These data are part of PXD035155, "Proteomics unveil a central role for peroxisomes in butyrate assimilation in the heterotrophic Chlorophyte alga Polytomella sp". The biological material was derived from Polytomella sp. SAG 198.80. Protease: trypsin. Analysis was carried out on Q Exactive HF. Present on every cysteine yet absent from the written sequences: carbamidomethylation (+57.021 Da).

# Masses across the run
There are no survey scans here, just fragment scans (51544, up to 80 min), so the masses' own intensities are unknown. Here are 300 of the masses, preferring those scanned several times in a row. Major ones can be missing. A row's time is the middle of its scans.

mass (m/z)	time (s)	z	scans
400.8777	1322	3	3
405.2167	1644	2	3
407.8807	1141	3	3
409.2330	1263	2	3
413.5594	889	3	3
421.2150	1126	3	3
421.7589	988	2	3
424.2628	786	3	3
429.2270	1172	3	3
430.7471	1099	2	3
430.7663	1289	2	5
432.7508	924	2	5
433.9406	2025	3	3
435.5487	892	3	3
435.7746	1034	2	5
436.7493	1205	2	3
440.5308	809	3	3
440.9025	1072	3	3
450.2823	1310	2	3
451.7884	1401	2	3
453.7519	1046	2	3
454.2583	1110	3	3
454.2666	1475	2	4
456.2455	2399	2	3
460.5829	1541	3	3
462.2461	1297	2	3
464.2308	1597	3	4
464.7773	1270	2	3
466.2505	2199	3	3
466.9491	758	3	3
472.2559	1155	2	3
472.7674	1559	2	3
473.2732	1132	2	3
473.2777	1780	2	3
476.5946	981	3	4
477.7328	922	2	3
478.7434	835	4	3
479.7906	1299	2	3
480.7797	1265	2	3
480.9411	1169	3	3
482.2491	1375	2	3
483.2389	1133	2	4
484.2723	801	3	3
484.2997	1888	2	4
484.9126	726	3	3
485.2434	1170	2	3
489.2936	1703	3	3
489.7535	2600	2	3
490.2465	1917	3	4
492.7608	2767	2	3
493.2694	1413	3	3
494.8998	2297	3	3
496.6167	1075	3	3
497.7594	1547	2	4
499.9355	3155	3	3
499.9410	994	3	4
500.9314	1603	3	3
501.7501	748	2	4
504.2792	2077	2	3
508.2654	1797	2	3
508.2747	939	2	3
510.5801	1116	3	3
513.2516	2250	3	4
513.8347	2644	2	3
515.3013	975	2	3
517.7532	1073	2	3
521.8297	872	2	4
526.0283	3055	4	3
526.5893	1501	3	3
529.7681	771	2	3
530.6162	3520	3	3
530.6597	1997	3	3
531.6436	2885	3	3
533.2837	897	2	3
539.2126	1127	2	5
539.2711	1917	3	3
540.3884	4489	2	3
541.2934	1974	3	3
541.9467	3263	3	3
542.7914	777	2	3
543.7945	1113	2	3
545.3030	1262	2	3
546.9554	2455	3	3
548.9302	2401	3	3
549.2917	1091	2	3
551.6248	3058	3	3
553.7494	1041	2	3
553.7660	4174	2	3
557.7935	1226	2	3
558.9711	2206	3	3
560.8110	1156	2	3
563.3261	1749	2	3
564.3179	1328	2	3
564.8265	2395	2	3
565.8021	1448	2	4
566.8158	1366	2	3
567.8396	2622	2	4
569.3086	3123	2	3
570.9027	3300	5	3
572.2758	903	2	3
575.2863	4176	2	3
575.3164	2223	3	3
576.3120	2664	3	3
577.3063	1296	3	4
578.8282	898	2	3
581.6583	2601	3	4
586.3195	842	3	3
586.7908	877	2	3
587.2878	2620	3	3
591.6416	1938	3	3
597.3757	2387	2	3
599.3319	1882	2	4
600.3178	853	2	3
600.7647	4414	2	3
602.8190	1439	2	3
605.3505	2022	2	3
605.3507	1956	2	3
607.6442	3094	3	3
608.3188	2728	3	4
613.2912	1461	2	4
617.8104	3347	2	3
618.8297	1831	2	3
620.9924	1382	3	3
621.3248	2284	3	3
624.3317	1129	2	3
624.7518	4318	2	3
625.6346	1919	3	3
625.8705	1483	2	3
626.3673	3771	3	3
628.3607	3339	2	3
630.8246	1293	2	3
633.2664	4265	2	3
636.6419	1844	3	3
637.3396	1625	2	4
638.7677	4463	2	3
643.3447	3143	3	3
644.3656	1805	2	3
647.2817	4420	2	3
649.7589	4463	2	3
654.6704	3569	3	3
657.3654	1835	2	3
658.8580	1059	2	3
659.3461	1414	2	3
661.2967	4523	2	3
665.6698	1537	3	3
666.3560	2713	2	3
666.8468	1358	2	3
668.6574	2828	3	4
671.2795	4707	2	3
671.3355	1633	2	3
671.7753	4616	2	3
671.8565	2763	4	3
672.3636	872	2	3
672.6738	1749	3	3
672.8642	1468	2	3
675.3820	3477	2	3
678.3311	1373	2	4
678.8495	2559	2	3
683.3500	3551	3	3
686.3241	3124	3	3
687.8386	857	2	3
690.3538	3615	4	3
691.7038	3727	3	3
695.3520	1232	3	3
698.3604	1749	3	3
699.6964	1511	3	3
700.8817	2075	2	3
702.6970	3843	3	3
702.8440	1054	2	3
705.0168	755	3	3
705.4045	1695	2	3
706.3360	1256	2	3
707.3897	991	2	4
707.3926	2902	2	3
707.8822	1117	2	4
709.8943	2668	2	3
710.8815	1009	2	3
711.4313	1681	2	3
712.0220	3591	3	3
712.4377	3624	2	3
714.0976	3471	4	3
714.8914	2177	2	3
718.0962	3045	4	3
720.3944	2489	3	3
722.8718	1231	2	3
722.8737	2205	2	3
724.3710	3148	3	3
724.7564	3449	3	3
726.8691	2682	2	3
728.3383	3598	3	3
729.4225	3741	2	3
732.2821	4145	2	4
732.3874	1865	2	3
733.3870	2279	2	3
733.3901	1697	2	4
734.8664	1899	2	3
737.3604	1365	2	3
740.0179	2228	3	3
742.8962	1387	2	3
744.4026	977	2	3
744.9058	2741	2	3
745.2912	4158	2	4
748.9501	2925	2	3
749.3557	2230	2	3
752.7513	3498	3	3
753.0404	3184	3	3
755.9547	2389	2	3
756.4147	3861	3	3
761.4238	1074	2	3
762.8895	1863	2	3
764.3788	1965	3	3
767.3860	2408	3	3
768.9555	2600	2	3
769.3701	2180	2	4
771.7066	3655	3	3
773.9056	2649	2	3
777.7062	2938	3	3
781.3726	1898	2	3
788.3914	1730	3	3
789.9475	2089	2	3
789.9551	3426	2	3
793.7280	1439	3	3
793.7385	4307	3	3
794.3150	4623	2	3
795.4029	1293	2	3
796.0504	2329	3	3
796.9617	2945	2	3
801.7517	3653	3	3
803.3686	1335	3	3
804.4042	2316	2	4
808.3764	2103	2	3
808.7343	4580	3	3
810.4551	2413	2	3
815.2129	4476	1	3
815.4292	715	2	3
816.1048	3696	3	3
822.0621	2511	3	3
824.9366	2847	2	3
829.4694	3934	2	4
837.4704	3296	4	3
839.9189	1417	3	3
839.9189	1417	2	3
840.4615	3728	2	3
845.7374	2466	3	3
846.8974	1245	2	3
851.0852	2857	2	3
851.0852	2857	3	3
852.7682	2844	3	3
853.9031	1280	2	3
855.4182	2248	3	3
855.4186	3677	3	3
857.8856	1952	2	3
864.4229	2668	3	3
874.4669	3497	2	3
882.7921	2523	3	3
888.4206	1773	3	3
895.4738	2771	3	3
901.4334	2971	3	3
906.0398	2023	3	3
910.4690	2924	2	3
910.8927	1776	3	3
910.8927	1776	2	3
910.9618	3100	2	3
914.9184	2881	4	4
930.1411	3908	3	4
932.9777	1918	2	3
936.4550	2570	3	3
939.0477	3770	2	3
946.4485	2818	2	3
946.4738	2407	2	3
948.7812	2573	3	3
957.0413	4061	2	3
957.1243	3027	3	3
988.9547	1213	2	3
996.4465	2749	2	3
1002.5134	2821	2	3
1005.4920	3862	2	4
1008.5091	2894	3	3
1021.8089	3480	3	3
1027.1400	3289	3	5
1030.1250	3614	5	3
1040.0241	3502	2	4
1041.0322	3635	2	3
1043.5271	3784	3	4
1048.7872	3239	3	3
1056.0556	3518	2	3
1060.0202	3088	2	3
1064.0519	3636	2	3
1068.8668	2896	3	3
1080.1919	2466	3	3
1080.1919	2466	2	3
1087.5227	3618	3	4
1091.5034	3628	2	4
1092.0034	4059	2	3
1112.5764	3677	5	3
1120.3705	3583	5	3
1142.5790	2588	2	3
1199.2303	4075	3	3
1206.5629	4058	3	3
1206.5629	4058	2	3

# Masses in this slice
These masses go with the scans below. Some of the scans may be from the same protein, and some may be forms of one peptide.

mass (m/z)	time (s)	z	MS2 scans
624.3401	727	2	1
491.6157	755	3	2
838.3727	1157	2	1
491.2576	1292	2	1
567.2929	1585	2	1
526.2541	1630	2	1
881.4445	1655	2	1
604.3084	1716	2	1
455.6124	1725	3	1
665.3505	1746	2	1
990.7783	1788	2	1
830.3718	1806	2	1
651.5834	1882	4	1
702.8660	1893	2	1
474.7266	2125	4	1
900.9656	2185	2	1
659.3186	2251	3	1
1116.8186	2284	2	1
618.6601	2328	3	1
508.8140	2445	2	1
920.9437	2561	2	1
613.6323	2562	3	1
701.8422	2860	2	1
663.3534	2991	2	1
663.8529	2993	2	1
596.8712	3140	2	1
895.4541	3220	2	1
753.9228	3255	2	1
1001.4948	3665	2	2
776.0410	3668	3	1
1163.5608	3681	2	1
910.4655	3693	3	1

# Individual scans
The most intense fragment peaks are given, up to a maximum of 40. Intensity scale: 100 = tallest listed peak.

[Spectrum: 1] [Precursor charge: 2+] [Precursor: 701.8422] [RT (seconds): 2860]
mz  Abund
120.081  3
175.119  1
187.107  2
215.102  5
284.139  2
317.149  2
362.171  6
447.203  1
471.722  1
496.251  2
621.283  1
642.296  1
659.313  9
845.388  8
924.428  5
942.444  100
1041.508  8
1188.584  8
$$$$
Marked peaks: y(7)+ at 942.444 | y(5)+ at 659.313 | y(9)+ at 1188.584 | y(6)+ at 845.388 | y(8)+ at 1041.508 | b(3)+ at 362.171 | y(7)-H2O+ at 924.428 | b(2)+ at 215.102 | imm. F at 120.081 | a(2)+ at 187.107 | int(PW) at 284.139 | y(4)+ at 496.251 | y(7)++ at 471.722 | y(1)+ at 175.119 | int(PWY) at 447.203
Match: DVFVPWYSAYR
Match probability: 99%
Next best: nothing close

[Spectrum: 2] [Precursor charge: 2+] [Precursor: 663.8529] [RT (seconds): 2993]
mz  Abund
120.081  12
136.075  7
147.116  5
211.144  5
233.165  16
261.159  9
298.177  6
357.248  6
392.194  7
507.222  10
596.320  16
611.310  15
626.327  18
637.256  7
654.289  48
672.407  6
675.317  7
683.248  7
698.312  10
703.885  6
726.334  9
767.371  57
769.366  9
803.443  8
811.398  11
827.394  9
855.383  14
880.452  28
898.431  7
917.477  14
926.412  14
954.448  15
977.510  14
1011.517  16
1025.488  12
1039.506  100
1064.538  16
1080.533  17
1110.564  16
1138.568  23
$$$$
Marked peaks: y(6)+ at 767.371 | y(5)+ at 654.289 | y(7)+ at 880.452 | y(9)+ at 1064.538 | a(2)+ at 233.165 | y(8)+ at 977.510 | imm. F at 120.081 | y(4)+ at 507.222 | b(2)+ at 261.159 | y(3)+ at 392.194 | y(5)-NH3+ at 637.256 | int(SPL) at 298.177
Match: IFSPLIFDNMK selected as M+2
Match probability: 99%
Next best: nothing close

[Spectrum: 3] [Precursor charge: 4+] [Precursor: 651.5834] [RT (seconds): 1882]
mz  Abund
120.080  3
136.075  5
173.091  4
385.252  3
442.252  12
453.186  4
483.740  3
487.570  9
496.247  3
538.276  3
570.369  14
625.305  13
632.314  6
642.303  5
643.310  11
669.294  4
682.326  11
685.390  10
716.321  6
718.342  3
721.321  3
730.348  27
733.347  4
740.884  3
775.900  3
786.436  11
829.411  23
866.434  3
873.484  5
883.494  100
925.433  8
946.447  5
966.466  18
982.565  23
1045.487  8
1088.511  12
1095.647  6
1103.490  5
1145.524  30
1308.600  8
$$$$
Marked peaks: y(8)+ at 883.494 | y(9)+ at 982.565 | y(5)+ at 570.369 | y(8)++ at 442.252 | y(7)+ at 786.436 | y(6)+ at 685.390 | y(10)+ at 1095.647 | imm. Y at 136.075 | b(10)+ at 1103.490 | a(2)+ at 173.091 | y(3)+ at 385.252 | imm. F at 120.080
Match: AEGYFIVHADNQYIVPTDGKPIR
Match probability: 90%
Next best: nothing close

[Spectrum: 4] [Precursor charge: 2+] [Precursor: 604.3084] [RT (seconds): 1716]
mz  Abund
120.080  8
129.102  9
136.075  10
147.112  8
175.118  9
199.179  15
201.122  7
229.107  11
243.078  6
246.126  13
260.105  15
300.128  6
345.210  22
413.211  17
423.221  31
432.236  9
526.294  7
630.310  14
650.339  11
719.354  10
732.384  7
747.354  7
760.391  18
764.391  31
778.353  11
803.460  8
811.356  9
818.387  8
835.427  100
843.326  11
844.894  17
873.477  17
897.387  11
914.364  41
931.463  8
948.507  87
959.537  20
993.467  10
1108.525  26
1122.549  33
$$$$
Marked peaks: y(7)+ at 835.427 | y(8)+ at 948.507 | y(3)+ at 423.221 | y(6)+ at 764.391 | y(9)+ at 1108.525 | int(LANN) at 413.211 | b(2)+ at 260.105 | y(5)+ at 650.339 | y(1)-H2O+ at 129.102 | y(1)+ at 147.112 | imm. F at 120.080 | y(6)-NH3+ at 747.354 | int(ANN) at 300.128
Match: VCLANNIFEK
Match probability: 99%
Next best: nothing close

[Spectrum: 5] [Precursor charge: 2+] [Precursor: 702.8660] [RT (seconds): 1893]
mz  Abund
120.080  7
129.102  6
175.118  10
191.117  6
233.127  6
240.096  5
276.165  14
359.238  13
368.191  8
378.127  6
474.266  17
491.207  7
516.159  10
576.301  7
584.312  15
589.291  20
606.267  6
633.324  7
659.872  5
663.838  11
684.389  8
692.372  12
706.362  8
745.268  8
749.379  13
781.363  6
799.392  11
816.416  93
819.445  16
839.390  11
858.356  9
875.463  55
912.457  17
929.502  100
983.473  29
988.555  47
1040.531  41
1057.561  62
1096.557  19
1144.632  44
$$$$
Marked peaks: y(8)+ at 929.502 | y(7)+ at 816.416 | y(9)+ at 1057.561 | y(9)-NH3+ at 1040.531 | y(5)+ at 589.291 | y(4)+ at 474.266 | b(8)-H2O+ at 912.457 | y(10)-H2O++ at 584.312 | y(3)+ at 359.238 | y(7)-NH3+ at 799.392 | y(1)+ at 175.118 | imm. F at 120.080 | a(2)+ at 191.117
Match: FAQQLNLDDAIR selected as M+1
Match probability: 99%
Next best: nothing close

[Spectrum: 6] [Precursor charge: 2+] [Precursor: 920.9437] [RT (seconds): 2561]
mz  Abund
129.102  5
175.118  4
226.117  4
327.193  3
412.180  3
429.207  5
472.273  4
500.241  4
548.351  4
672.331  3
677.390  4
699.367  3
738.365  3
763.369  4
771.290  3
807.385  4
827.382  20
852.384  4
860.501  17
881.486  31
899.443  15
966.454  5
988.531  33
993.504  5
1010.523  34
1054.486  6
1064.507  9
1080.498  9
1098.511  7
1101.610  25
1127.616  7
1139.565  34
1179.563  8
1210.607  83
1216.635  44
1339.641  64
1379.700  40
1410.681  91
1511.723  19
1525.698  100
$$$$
Marked peaks: y(13)+ at 1525.698 | y(12)+ at 1410.681 | y(10)+ at 1210.607 | y(11)+ at 1339.641 | y(8)+ at 1010.523 | y(9)+ at 1139.565 | y(7)+ at 881.486 | b(4)+ at 429.207 | y(8)-NH3+ at 993.504 | y(4)+ at 548.351 | b(5)+ at 500.241 | y(5)+ at 677.390 | y(1)+ at 175.118 | b(4)-NH3+ at 412.180
Match: ANKDAEAEEGFEILFR selected as M+2
Match probability: 99%
Next best: nothing close

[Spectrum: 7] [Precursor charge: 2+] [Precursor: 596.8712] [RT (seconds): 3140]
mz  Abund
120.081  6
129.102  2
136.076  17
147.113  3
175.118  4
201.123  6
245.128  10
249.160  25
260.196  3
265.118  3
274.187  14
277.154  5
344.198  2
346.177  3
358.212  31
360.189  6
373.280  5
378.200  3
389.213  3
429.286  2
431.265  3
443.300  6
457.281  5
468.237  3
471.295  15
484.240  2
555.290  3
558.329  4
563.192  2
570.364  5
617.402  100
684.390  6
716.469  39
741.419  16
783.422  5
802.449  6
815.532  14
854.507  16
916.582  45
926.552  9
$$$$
Marked peaks: y(5)+ at 617.402 | y(8)+ at 916.582 | y(6)+ at 716.469 | int(PFL) at 358.212 | a(2)+ at 249.160 | imm. Y at 136.076 | int(PFLI) at 471.295 | y(7)+ at 815.532 | int(PF) at 245.128 | int(TV) at 201.123 | b(7)-H2O+ at 802.449 | imm. F at 120.081 | b(3)-H2O+ at 360.189 | int(VPFL) at 457.281 | y(3)+ at 373.280 | b(2)+ at 277.154 | b(5)-H2O+ at 558.329 | y(2)+ at 260.196 | y(1)+ at 147.113 | b(3)+ at 378.200 | int(YT) at 265.118 | int(VPF) at 344.198 | y(1)-H2O+ at 129.102
Match: LYTVVPFLIK
Match probability: 99%
Next best: nothing close

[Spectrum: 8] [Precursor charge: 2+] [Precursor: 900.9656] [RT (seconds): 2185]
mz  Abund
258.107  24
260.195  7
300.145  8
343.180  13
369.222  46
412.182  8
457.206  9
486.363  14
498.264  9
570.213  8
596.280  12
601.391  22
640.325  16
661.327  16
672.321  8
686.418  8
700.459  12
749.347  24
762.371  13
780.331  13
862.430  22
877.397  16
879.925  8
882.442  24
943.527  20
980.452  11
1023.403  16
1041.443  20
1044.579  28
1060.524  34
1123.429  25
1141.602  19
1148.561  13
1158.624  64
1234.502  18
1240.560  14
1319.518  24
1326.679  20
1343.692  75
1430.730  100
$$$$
Marked peaks: y(13)+ at 1430.730 | y(12)+ at 1343.692 | y(10)+ at 1158.624 | y(9)+ at 1044.579 | b(3)+ at 258.107 | y(5)+ at 601.391 | y(12)-NH3+ at 1326.679 | y(8)+ at 943.527 | y(10)-NH3+ at 1141.602 | y(4)+ at 486.363 | y(6)+ at 700.459 | y(2)+ at 260.195
Match: AGELSGQNTNEVDLLLK
Match probability: 99%
Next best: nothing close

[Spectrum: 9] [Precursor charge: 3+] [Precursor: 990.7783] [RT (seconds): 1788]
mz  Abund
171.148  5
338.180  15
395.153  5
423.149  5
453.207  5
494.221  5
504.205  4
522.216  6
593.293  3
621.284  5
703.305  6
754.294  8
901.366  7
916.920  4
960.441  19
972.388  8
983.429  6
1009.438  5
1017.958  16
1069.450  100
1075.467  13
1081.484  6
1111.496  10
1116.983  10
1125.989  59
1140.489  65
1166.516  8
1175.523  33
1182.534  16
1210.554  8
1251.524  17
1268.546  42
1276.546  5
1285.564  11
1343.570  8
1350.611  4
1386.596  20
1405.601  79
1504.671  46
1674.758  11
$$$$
Marked peaks: y(9)+ at 1069.450 | y(12)+ at 1405.601 | y(10)+ at 1140.489 | y(21)++ at 1125.989 | y(13)+ at 1504.671 | y(11)+ at 1268.546 | y(22)++ at 1175.523 | y(26)++ at 1386.596 | y(18)++ at 960.441 | y(11)-NH3+ at 1251.524 | y(19)++ at 1017.958 | y(2)+ at 338.180 | y(20)++ at 1075.467 | y(24)++ at 1285.564 | y(21)-H2O++ at 1116.983 | y(22)-H2O++ at 1166.516 | y(6)+ at 754.294 | y(7)+ at 901.366 | y(12)++ at 703.305 | a(2)+ at 171.148 | b(6)+ at 621.284 | y(19)-NH3++ at 1009.438 | int(SDGY) at 423.149 | y(3)+ at 453.207 | y(17)++ at 916.920
Match: VVSDGYVTDDSGTGIVHQAPAFGEDDYR
Match probability: 99%
Next best: nothing close

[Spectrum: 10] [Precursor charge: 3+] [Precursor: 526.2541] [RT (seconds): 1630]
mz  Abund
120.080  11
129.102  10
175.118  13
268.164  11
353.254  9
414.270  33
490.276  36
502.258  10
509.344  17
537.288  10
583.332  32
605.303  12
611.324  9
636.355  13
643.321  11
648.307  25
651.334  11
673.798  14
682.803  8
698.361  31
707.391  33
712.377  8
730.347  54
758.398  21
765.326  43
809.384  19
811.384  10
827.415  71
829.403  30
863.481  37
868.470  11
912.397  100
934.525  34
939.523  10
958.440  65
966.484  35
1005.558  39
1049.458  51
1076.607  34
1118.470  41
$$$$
Marked peaks: y(7)+ at 912.397 | y(8)+ at 1049.458 | y(6)+ at 765.326 | y(4)+ at 490.276 | y(11)-H2O++ at 673.798 | y(1)+ at 175.118 | y(5)+ at 605.303 | imm. F at 120.080 | y(11)++ at 682.803
Match: LPESVHFCDFPAR selected as M+2
Match probability: 99%
Next best: nothing close

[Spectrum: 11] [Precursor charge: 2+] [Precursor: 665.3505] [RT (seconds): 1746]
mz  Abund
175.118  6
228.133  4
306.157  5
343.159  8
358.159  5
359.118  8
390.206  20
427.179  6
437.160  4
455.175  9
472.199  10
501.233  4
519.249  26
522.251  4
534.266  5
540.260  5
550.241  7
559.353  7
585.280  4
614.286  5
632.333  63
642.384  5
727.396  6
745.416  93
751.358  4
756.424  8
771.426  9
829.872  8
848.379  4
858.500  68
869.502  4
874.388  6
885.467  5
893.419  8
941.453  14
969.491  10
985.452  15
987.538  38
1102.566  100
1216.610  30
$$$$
Marked peaks: y(10)+ at 1102.566 | y(7)+ at 745.416 | y(8)+ at 858.500 | y(6)+ at 632.333 | y(9)+ at 987.538 | y(11)+ at 1216.610 | y(5)+ at 519.249 | y(4)+ at 390.206 | b(4)+ at 472.199 | b(4)-NH3+ at 455.175 | int(NDE) at 359.118 | b(3)+ at 343.159 | y(1)+ at 175.118 | int(DEL) at 358.159 | b(2)+ at 228.133 | b(5)+ at 585.280
Match: LNDELLLEGSAR
Match probability: 99%
Next best: nothing close

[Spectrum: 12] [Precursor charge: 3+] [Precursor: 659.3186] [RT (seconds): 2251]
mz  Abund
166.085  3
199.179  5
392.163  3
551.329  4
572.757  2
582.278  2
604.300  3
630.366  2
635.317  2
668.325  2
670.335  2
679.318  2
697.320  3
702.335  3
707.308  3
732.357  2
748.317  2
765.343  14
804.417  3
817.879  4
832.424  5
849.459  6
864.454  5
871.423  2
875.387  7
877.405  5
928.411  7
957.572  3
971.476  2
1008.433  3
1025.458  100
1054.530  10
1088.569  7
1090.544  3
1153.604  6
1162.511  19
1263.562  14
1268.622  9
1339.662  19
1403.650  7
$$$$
Marked peaks: y(7)+ at 1025.458 | y(8)+ at 1162.511 | y(9)+ at 1263.562 | y(5)+ at 765.343 | y(6)+ at 928.411 | y(14)++ at 875.387 | a(2)+ at 199.179 | y(13)++ at 817.879 | y(7)-NH3+ at 1008.433 | b(6)-H2O+ at 582.278 | y(5)-NH3+ at 748.317
Match: LIDNGSITHPYPFCWR
Match probability: 99%
Next best: nothing close

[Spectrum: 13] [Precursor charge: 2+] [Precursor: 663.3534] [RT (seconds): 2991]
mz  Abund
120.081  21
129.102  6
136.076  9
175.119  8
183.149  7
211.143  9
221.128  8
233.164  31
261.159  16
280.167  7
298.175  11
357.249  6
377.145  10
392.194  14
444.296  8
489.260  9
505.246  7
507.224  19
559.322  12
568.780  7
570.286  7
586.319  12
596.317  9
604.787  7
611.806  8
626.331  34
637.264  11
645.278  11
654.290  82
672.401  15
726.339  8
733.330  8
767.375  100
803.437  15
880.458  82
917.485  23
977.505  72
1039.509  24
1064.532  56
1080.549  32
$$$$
Marked peaks: y(6)+ at 767.375 | y(7)+ at 880.458 | y(5)+ at 654.290 | y(8)+ at 977.505 | y(9)+ at 1064.532 | a(2)+ at 233.164 | imm. F at 120.081 | y(4)+ at 507.224 | b(2)+ at 261.159 | y(3)+ at 392.194 | int(PLIFD) at 586.319 | int(SPL) at 298.175 | y(5)-NH3+ at 637.264 | int(FDN) at 377.145 | y(8)++ at 489.260 | int(PL) at 211.143 | int(PL-CO) at 183.149 | int(SPL-H2O) at 280.167 | y(1)-H2O+ at 129.102
Match: IFSPLIFDNMK selected as M+1
Match probability: 99%
Next best: nothing close

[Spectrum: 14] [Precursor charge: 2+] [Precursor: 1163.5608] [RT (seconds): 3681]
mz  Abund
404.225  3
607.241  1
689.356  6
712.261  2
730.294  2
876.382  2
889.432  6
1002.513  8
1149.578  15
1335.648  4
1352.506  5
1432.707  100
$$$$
Marked peaks: y(13)+ at 1432.707 | y(10)+ at 1149.578 | y(9)+ at 1002.513 | y(8)+ at 889.432 | y(6)+ at 689.356 | y(12)+ at 1335.648 | y(3)+ at 404.225 | b(7)-H2O+ at 876.382 | b(6)-NH3+ at 730.294
Match: ELFENNFPADFIAEGLDQTR
Match probability: 90%
Next best: nothing close

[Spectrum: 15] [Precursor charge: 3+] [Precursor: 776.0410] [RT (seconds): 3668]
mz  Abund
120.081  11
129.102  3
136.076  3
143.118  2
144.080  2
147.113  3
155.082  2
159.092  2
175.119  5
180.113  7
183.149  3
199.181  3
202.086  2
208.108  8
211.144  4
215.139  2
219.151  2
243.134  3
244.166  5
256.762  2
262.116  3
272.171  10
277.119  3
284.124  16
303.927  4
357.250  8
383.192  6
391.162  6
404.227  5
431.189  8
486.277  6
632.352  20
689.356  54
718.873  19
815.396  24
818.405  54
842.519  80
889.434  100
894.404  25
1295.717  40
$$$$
Same neutral mass as scan 14, at another charge and at about the same time. Shared peaks include that scan's y(3)+, y(6)+ and y(8)+.
Marked peaks: y(8)+ at 889.434 | y(6)+ at 689.356 | y(7)+ at 818.405 | b(7)+ at 894.404 | int(PAD) at 284.124 | imm. F at 120.081 | int(FEN) at 391.162 | y(3)+ at 404.227 | y(1)+ at 175.119 | b(2)+ at 243.134 | int(FE) at 277.119 | a(2)+ at 215.139
Match: ELFENNFPADFIAEGLDQTR
Match probability: 90%
Next best: nothing close

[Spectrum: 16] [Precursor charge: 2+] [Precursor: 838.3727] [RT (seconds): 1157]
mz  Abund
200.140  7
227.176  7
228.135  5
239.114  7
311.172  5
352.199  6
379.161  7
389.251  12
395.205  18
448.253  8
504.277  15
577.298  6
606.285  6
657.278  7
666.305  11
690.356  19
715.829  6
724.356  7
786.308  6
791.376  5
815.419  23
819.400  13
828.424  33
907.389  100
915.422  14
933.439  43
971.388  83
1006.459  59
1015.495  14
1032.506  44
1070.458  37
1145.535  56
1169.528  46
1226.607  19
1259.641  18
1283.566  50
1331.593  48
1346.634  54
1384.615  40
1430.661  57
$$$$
Marked peaks: y(8)-CH4SO+ at 907.389 | y(8)+ at 971.388 | y(9)-CH4SO+ at 1006.459 | y(11)-CH4SO+ at 1283.566 | y(10)-CH4SO+ at 1169.528 | y(12)-CH4SO+ at 1384.615 | y(9)+ at 1070.458 | y(3)+ at 395.205 | a(2)+ at 200.140 | b(5)+ at 606.285 | y(6)+ at 786.308 | b(3)-H2O+ at 311.172 | b(2)+ at 228.135
Match: NLTNYVGQEM(+15.99)DGYR
Match probability: 90%
Next best: nothing close

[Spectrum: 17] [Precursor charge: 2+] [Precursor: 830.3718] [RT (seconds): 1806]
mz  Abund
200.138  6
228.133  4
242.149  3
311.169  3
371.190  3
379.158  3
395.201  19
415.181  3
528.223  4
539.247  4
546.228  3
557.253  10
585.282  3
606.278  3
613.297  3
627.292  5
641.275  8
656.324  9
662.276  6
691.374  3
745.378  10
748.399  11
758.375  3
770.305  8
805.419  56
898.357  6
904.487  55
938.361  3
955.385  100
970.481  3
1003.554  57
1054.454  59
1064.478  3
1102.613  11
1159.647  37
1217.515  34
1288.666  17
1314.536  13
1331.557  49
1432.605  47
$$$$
Relative to scan 16, this peptide measures about 16.00 Da lighter. Shared peaks include that scan's b(2)+, b(5)+ and y(3)+. Shifted by that mass: that scan's y(6)+ to 770.305, y(8)+ to 955.385, y(9)+ to 1054.454.
Marked peaks: y(8)+ at 955.385 | y(9)+ at 1054.454 | y(11)+ at 1331.557 | y(12)+ at 1432.605 | y(10)+ at 1217.515 | y(3)+ at 395.201 | y(11)-NH3+ at 1314.536 | y(6)+ at 770.305 | y(7)+ at 898.357 | a(2)+ at 200.138 | b(2)+ at 228.133 | y(8)-NH3+ at 938.361 | b(3)-H2O+ at 311.169 | int(TNY) at 379.158 | b(5)+ at 606.278
Match: NLTNYVGQEMDGYR
Match probability: 99%
Next best: nothing close

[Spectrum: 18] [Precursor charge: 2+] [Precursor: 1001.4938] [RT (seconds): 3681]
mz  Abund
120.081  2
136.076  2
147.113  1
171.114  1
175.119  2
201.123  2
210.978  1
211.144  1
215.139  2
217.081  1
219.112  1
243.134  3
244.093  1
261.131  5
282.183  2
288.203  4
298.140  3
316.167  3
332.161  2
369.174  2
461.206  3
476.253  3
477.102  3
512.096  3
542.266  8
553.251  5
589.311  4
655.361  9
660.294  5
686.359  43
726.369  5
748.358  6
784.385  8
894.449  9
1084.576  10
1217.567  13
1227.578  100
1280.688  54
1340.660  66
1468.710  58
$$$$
Marked peaks: y(10)+ at 1227.578 | y(11)+ at 1340.660 | y(12)+ at 1468.710 | b(11)-H2O+ at 1217.567 | y(7)+ at 894.449 | y(4)+ at 553.251 | b(6)+ at 660.294 | int(PAE) at 298.140 | b(4)+ at 461.206 | int(EL) at 243.134 | int(PAEA) at 369.174 | imm. F at 120.081 | y(1)+ at 175.119 | imm. Y at 136.076 | b(3)+ at 332.161 | int(EL-CO) at 215.139 | int(LG) at 171.114
Match: YPAEAQLGFEELVACFR selected as M+2
Match probability: 99%
Next best: nothing close

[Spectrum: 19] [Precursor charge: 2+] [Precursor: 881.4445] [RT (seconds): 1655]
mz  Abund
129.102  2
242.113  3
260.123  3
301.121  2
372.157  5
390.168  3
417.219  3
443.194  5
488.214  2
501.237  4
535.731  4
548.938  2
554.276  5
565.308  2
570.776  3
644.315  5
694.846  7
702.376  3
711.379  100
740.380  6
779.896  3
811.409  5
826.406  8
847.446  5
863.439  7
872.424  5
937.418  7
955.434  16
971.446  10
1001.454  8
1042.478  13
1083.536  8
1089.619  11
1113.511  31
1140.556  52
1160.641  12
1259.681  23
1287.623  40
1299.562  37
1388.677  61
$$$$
Marked peaks: y(5)+ at 711.379 | y(11)+ at 1388.677 | y(9)+ at 1140.556 | y(10)+ at 1287.623 | y(7)+ at 955.434 | y(8)+ at 1083.536 | y(6)+ at 826.406 | y(11)++ at 694.846 | y(7)-H2O+ at 937.418 | y(10)++ at 644.315 | p-NH3++ at 872.424 | y(3)+ at 501.237 | y(13)++ at 779.896 | b(3)+ at 260.123 | y(9)++ at 570.776 | b(3)-H2O+ at 242.113
Match: TTGITFGKEDPIYYR selected as M+1
Match probability: 99%
Next best: nothing close

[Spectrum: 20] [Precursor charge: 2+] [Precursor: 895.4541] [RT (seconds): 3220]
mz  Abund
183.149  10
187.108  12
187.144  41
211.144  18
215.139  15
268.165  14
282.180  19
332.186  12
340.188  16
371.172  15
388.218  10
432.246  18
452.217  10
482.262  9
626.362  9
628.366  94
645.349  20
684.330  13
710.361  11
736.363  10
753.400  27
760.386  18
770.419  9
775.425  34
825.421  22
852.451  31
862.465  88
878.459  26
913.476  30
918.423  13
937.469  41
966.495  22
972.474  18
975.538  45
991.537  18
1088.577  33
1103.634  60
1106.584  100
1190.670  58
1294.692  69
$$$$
Marked peaks: y(10)+ at 1106.584 | y(6)+ at 628.366 | y(8)+ at 862.465 | y(9)+ at 975.538 | y(7)+ at 775.425 | y(10)-H2O+ at 1088.577 | y(4)+ at 432.246 | int(PAV) at 268.165 | b(7)+ at 684.330 | a(2)+ at 187.108 | int(PVIGD) at 482.262
Match: DVSDPAVMISFPVIGDK
Match probability: 90%
Next best: nothing close

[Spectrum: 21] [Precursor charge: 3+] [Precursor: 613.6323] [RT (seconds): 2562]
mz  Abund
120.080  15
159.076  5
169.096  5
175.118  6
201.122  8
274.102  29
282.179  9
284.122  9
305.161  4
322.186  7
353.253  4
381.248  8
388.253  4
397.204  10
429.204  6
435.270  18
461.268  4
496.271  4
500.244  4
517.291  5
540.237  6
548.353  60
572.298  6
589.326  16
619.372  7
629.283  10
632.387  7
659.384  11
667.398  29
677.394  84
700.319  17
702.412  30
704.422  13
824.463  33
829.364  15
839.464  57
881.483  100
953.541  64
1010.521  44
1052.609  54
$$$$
Marked peaks: y(7)+ at 881.483 | y(5)+ at 677.394 | y(4)+ at 548.353 | y(8)+ at 1010.521 | y(6)+ at 824.463 | y(3)+ at 435.270 | b(7)+ at 700.319 | b(8)+ at 829.364 | imm. F at 120.080 | y(5)-H2O+ at 659.384 | b(6)+ at 629.283 | y(2)+ at 322.186 | y(1)+ at 175.118 | b(4)+ at 429.204 | b(5)+ at 500.244 | y(2)-NH3+ at 305.161
Match: ANKDAEAEEGFEILFR
Match probability: 99%
Next best: nothing close

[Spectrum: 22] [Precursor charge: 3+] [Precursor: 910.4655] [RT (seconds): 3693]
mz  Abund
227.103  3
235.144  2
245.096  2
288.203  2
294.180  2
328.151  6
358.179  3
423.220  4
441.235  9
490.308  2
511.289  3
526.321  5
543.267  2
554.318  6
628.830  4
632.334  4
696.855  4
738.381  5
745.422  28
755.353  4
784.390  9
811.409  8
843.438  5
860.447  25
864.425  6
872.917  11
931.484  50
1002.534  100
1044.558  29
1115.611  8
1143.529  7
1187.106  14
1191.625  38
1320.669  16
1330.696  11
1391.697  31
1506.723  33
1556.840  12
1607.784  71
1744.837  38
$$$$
Marked peaks: y(14)+ at 1607.784 | y(8)+ at 931.484 | y(10)+ at 1191.625 | y(15)+ at 1744.837 | y(13)+ at 1506.723 | y(12)+ at 1391.697 | y(9)+ at 1044.558 | y(6)+ at 745.422 | y(7)+ at 860.447 | y(11)+ at 1320.669 | y(15)++ at 872.917 | y(15)-NH3++ at 864.425 | b(13)-NH3++ at 696.855 | y(5)+ at 632.334 | b(3)+ at 358.179 | b(2)+ at 245.096 | y(2)+ at 288.203 | b(3)-CH4SO+ at 294.180
Match: M(+15.99)PLSNLTIVHTDAEFLADIQSELR
Match probability: 99%
Next best: nothing close

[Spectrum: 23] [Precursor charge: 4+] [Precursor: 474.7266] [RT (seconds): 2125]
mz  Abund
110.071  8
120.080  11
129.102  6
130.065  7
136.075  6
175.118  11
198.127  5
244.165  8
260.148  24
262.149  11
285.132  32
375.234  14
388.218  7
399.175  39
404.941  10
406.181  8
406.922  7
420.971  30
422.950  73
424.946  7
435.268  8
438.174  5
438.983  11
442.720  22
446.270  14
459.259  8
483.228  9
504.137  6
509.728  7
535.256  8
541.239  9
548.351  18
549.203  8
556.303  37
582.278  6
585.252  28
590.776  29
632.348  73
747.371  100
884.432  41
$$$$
Marked peaks: y(6)+ at 747.371 | y(5)+ at 632.348 | y(7)+ at 884.432 | b(3)+ at 399.175 | b(2)+ at 285.132 | y(10)-H2O++ at 590.776 | b(4)+ at 585.252 | y(7)++ at 442.720 | y(3)+ at 375.234 | y(4)+ at 446.270 | y(2)+ at 262.149 | y(1)+ at 175.118 | imm. F at 120.080 | y(9)++ at 535.256 | imm. H at 110.071
Match: FHNWLENAHDWAISR
Match probability: 99%
Next best: nothing close

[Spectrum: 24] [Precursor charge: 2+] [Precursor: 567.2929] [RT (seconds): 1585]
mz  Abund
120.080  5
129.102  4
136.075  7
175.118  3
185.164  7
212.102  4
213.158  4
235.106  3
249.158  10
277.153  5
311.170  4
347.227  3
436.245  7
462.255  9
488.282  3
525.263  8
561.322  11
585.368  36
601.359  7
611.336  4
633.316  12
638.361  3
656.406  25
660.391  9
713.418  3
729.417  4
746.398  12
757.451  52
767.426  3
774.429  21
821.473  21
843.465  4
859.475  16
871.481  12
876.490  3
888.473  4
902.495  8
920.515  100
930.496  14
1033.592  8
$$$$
Marked peaks: y(7)+ at 774.429 | y(8)+ at 871.481 | y(5)+ at 561.322 | y(4)+ at 462.255 | y(6)+ at 660.391 | y(8)++ at 436.245 | imm. F at 120.080 | y(1)-H2O+ at 129.102 | y(3)+ at 347.227 | a(2)+ at 235.106
Match: FDPNVVDLSK
Match probability: 99%
Next best: nothing close
Probably co-isolated: VLYTAPTLVR (2+), giving y(1)+ at 175.118 | b(2)+ at 213.158 | y(5)+ at 585.368 | y(6)+ at 656.406 | y(7)+ at 757.451 | y(8)+ at 920.515 | y(9)+ at 1033.592

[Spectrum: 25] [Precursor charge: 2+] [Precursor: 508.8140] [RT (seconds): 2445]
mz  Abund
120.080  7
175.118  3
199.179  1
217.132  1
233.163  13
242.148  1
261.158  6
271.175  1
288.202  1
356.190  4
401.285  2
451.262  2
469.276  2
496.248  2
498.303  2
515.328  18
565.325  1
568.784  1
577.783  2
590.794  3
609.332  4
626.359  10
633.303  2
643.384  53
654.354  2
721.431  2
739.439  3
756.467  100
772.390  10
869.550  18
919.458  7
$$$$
Marked peaks: y(6)+ at 756.467 | y(5)+ at 643.384 | y(7)+ at 869.550 | y(4)+ at 515.328 | a(2)+ at 233.163 | y(5)-NH3+ at 626.359 | imm. F at 120.080 | b(2)+ at 261.158 | int(IQN) at 356.190 | y(1)+ at 175.118 | y(6)-NH3+ at 739.439 | int(LIQN) at 469.276 | y(3)+ at 401.285 | y(4)-NH3+ at 498.303 | int(IQ) at 242.148 | y(2)+ at 288.202 | y(2)-NH3+ at 271.175
Match: FLIQNIIR
Match probability: 99%
Next best: nothing close

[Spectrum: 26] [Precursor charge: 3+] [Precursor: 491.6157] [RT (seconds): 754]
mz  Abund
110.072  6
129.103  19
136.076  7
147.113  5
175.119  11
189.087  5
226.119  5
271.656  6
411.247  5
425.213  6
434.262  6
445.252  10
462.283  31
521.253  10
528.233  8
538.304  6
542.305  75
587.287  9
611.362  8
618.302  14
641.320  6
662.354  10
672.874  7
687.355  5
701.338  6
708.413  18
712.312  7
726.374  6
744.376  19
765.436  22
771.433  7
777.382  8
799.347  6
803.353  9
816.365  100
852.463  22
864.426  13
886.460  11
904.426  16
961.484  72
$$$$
Marked peaks: y(9)+ at 961.484 | y(1)-H2O+ at 129.103 | y(8)+ at 864.426 | y(13)++ at 672.874 | y(4)+ at 434.262 | y(1)+ at 147.113
Match: KAAIKPSDLDLSSK
Match probability: 90%
Next best: nothing close

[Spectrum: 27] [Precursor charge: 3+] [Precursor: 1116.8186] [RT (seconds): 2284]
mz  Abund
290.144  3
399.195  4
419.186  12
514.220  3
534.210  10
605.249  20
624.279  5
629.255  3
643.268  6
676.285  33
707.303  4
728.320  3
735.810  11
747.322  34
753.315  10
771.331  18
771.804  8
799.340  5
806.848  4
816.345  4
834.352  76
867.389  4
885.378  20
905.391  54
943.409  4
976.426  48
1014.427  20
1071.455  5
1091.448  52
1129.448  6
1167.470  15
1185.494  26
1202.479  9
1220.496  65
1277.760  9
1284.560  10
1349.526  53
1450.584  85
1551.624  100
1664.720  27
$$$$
Marked peaks: y(15)+ at 1551.624 | y(14)+ at 1450.584 | y(8)+ at 834.352 | y(12)+ at 1220.496 | y(9)+ at 905.391 | y(13)+ at 1349.526 | y(11)+ at 1091.448 | y(10)+ at 976.426 | y(7)+ at 747.322 | y(6)+ at 676.285 | y(16)+ at 1664.720 | b(14)+ at 1185.494 | y(5)+ at 605.249 | b(11)+ at 1014.427 | b(10)+ at 885.378 | b(14)-H2O+ at 1167.470 | y(3)+ at 419.186 | b(15)+ at 1284.560 | y(4)+ at 534.210 | y(12)-H2O+ at 1202.479 | b(8)+ at 643.268 | b(12)+ at 1071.455 | b(10)-H2O+ at 867.389 | y(8)-H2O+ at 816.345 | b(6)+ at 399.195 | y(2)+ at 290.144 | b(7)+ at 514.220
Match: GAAGAADEELEGGGVEGAAALTTEEDAASAAADEDR selected as M+1
Match probability: 99%
Next best: nothing close

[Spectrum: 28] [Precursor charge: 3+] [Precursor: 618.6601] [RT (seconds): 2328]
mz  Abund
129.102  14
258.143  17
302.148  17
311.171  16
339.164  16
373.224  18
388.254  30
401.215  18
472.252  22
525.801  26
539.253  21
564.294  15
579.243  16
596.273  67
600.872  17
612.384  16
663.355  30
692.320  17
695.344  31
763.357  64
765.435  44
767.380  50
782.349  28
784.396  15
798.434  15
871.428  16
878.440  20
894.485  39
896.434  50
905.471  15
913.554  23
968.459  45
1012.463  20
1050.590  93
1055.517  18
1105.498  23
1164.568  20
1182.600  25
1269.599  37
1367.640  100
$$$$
Marked peaks: b(12)+ at 1367.640 | y(9)+ at 1050.590 | y(3)+ at 388.254 | y(9)++ at 525.801 | y(8)+ at 913.554 | b(9)+ at 1012.463 | a(3)+ at 258.143 | a(2)+ at 129.102
Match: VGEELFEHAQNLVLQK
Match probability: 90%
Next best: nothing close

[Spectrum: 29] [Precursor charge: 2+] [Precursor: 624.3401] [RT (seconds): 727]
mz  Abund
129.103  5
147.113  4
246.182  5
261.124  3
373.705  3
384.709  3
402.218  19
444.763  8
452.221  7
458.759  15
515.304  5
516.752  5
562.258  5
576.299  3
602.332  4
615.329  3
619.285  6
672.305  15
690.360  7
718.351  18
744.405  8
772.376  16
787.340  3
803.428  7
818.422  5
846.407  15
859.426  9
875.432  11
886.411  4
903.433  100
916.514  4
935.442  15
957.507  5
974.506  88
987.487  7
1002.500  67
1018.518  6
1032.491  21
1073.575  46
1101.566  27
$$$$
Marked peaks: b(8)+ at 903.433 | a(9)+ at 974.506 | b(9)+ at 1002.500 | a(10)+ at 1073.575 | b(10)+ at 1101.566 | b(6)+ at 718.351 | b(7)+ at 846.407 | a(8)+ at 875.432 | a(6)+ at 690.360 | b(8)++ at 452.221 | b(5)+ at 619.285 | y(2)+ at 246.182 | y(1)-H2O+ at 129.103 | b(4)+ at 562.258 | y(1)+ at 147.113 | b(8)-NH3+ at 886.411 | p-H2O++ at 615.329
Match: FREEGVQGVVK
Match probability: 99%
Next best: nothing close

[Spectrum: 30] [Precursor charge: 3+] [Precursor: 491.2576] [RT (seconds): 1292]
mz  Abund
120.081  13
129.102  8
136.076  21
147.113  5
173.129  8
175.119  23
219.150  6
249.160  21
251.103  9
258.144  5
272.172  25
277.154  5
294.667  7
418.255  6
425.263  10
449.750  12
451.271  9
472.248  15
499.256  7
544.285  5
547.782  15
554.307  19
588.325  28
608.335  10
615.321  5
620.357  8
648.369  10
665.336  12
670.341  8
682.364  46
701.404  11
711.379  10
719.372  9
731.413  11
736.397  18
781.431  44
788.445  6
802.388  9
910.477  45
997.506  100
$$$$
Marked peaks: y(8)+ at 997.506 | y(5)+ at 682.364 | y(7)+ at 910.477 | y(6)+ at 781.431 | y(1)+ at 175.119 | a(2)+ at 249.160 | imm. Y at 136.076 | y(4)+ at 554.307 | y(9)++ at 547.782 | y(5)-NH3+ at 665.336 | y(3)+ at 425.263 | y(8)++ at 499.256 | b(2)+ at 277.154
Match: YLTPSEVQEHLR
Match probability: 99%
Next best: nothing close

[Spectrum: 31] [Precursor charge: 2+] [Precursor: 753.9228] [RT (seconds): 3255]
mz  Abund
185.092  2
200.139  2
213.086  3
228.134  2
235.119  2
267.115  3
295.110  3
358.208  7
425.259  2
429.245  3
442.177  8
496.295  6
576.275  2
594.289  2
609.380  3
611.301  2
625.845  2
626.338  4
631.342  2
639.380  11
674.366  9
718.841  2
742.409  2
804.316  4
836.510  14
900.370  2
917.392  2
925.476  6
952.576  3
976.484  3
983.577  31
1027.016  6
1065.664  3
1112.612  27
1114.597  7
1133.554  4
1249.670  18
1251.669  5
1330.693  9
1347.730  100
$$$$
Marked peaks: y(6)+ at 639.380 | b(3)+ at 442.177 | y(3)+ at 358.208 | a(2)+ at 267.115 | y(10)+ at 1065.664 | b(2)+ at 295.110 | y(4)+ at 429.245 | y(9)+ at 952.576
Match: M(+15.99)FFLTVLPIAPNK
Match probability: 90%
Next best: nothing close

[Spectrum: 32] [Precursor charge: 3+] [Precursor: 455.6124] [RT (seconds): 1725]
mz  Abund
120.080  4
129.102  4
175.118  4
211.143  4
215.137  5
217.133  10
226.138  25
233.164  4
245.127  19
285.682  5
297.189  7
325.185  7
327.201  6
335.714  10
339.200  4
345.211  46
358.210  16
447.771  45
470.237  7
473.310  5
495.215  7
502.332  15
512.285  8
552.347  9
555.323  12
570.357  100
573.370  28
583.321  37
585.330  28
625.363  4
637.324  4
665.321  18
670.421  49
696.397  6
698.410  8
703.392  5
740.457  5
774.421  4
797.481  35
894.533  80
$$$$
Marked peaks: y(5)+ at 570.357 | y(9)+ at 894.533 | y(3)+ at 345.211 | y(9)++ at 447.771 | int(PFIPGA) at 583.321 | y(8)+ at 797.481 | int(PF) at 245.127 | b(3)+ at 358.210 | int(PF-CO) at 217.133 | y(5)-H2O+ at 552.347 | int(PFIPG) at 512.285 | int(PGAV) at 325.185 | b(7)+ at 696.397 | y(3)-H2O+ at 327.201 | y(4)+ at 473.310 | y(5)++ at 285.682 | y(7)+ at 740.457 | b(6)+ at 625.363 | y(1)-H2O+ at 129.102 | imm. F at 120.080 | b(2)+ at 211.143 | int(IPGA) at 339.200
Match: LPFIPGAVPKPTK
Match probability: 99%
Next best: nothing close

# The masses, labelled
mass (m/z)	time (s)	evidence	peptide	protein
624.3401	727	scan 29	FREEGVQGVVK	isoleucine--tRNA ligase (A0A7S0YDE2)
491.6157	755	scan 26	KAAIKPSDLDLSSK	DNA-directed RNA polymerase subunit (A0A6U0VHR6)
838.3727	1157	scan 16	NLTNYVGQEM(+15.99)DGYR	isoleucine--tRNA ligase (A0A7S0YDE2)
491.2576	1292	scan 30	YLTPSEVQEHLR	DNA-directed RNA polymerase subunit (A0A6U0VHR6)
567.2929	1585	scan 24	FDPNVVDLSK	isoleucine--tRNA ligase (A0A7S0YDE2)
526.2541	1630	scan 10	LPESVHFCDFPAR selected as M+2	isoleucine--tRNA ligase (A0A7S0YDE2)
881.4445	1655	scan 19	TTGITFGKEDPIYYR selected as M+1	isoleucine--tRNA ligase (A0A7S0YDE2)
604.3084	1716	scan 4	VCLANNIFEK	isoleucine--tRNA ligase (A0A7S0YDE2)
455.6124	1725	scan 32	LPFIPGAVPKPTK	isoleucine--tRNA ligase (A0A7S0YDE2)
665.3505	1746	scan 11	LNDELLLEGSAR	isoleucine--tRNA ligase (A0A7S0YDE2)
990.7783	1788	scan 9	VVSDGYVTDDSGTGIVHQAPAFGEDDYR	isoleucine--tRNA ligase (A0A7S0YDE2)
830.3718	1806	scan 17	NLTNYVGQEMDGYR	isoleucine--tRNA ligase (A0A7S0YDE2)
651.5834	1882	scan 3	AEGYFIVHADNQYIVPTDGKPIR	DNA-directed RNA polymerase subunit (A0A6U0VHR6)
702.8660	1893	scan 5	FAQQLNLDDAIR selected as M+1	DNA-directed RNA polymerase subunit (A0A6U0VHR6)
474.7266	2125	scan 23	FHNWLENAHDWAISR	isoleucine--tRNA ligase (A0A7S0YDE2)
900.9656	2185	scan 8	AGELSGQNTNEVDLLLK	DNA-directed RNA polymerase subunit (A0A6U0VHR6)
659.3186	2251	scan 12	LIDNGSITHPYPFCWR	isoleucine--tRNA ligase (A0A7S0YDE2)
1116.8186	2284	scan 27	GAAGAADEELEGGGVEGAAALTTEEDAASAAADEDR selected as M+1	isoleucine--tRNA ligase (A0A7S0YDE2)
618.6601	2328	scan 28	VGEELFEHAQNLVLQK	DNA-directed RNA polymerase subunit (A0A6U0VHR6)
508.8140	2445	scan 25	FLIQNIIR	isoleucine--tRNA ligase (A0A7S0YDE2)
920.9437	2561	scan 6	ANKDAEAEEGFEILFR selected as M+2	isoleucine--tRNA ligase (A0A7S0YDE2)
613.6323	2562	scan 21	ANKDAEAEEGFEILFR	isoleucine--tRNA ligase (A0A7S0YDE2)
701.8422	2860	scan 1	DVFVPWYSAYR	isoleucine--tRNA ligase (A0A7S0YDE2)
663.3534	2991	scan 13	IFSPLIFDNMK selected as M+1	DNA-directed RNA polymerase subunit (A0A6U0VHR6)
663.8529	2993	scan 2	IFSPLIFDNMK selected as M+2	DNA-directed RNA polymerase subunit (A0A6U0VHR6)
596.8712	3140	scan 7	LYTVVPFLIK	isoleucine--tRNA ligase (A0A7S0YDE2)
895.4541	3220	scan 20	DVSDPAVMISFPVIGDK	isoleucine--tRNA ligase (A0A7S0YDE2)
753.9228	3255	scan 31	M(+15.99)FFLTVLPIAPNK	DNA-directed RNA polymerase subunit (A0A6U0VHR6)
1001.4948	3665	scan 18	YPAEAQLGFEELVACFR selected as M+2	DNA-directed RNA polymerase subunit (A0A6U0VHR6)
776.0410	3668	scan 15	ELFENNFPADFIAEGLDQTR	isoleucine--tRNA ligase (A0A7S0YDE2)
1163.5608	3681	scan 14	ELFENNFPADFIAEGLDQTR	isoleucine--tRNA ligase (A0A7S0YDE2)
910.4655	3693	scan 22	M(+15.99)PLSNLTIVHTDAEFLADIQSELR	isoleucine--tRNA ligase (A0A7S0YDE2)

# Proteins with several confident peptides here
- Scans 1, 4, 6, 7, 9, 10, 11, 12, 14, 15, 16, 17, 19, 20, 21, 22, 23, 24, 25, 27, 29 and 32: 19 peptides of isoleucine--tRNA ligase (PPAR00522_LOCUS6755, A0A7S0YDE2, Polytomella parva). These scans cover residues 293-309, 357-369, 376-391, 418-455, 498-513, 556-570, 657-676, 751-780, 789-798, 813-836, 857-892, 933-945, 982-1005, 1115-1126 and 1138-1152 of its 1223 residues.
- Scans 2, 3, 5, 8, 13, 18, 26, 28, 30 and 31: 9 peptides of DNA-directed RNA polymerase subunit (PPAR00522_LOCUS10143, A0A6U0VHR6, Polytomella parva). These scans cover residues 35-45, 319-344, 379-391, 398-413, 689-711, 1198-1226 and 1461-1477 of its 1588 residues.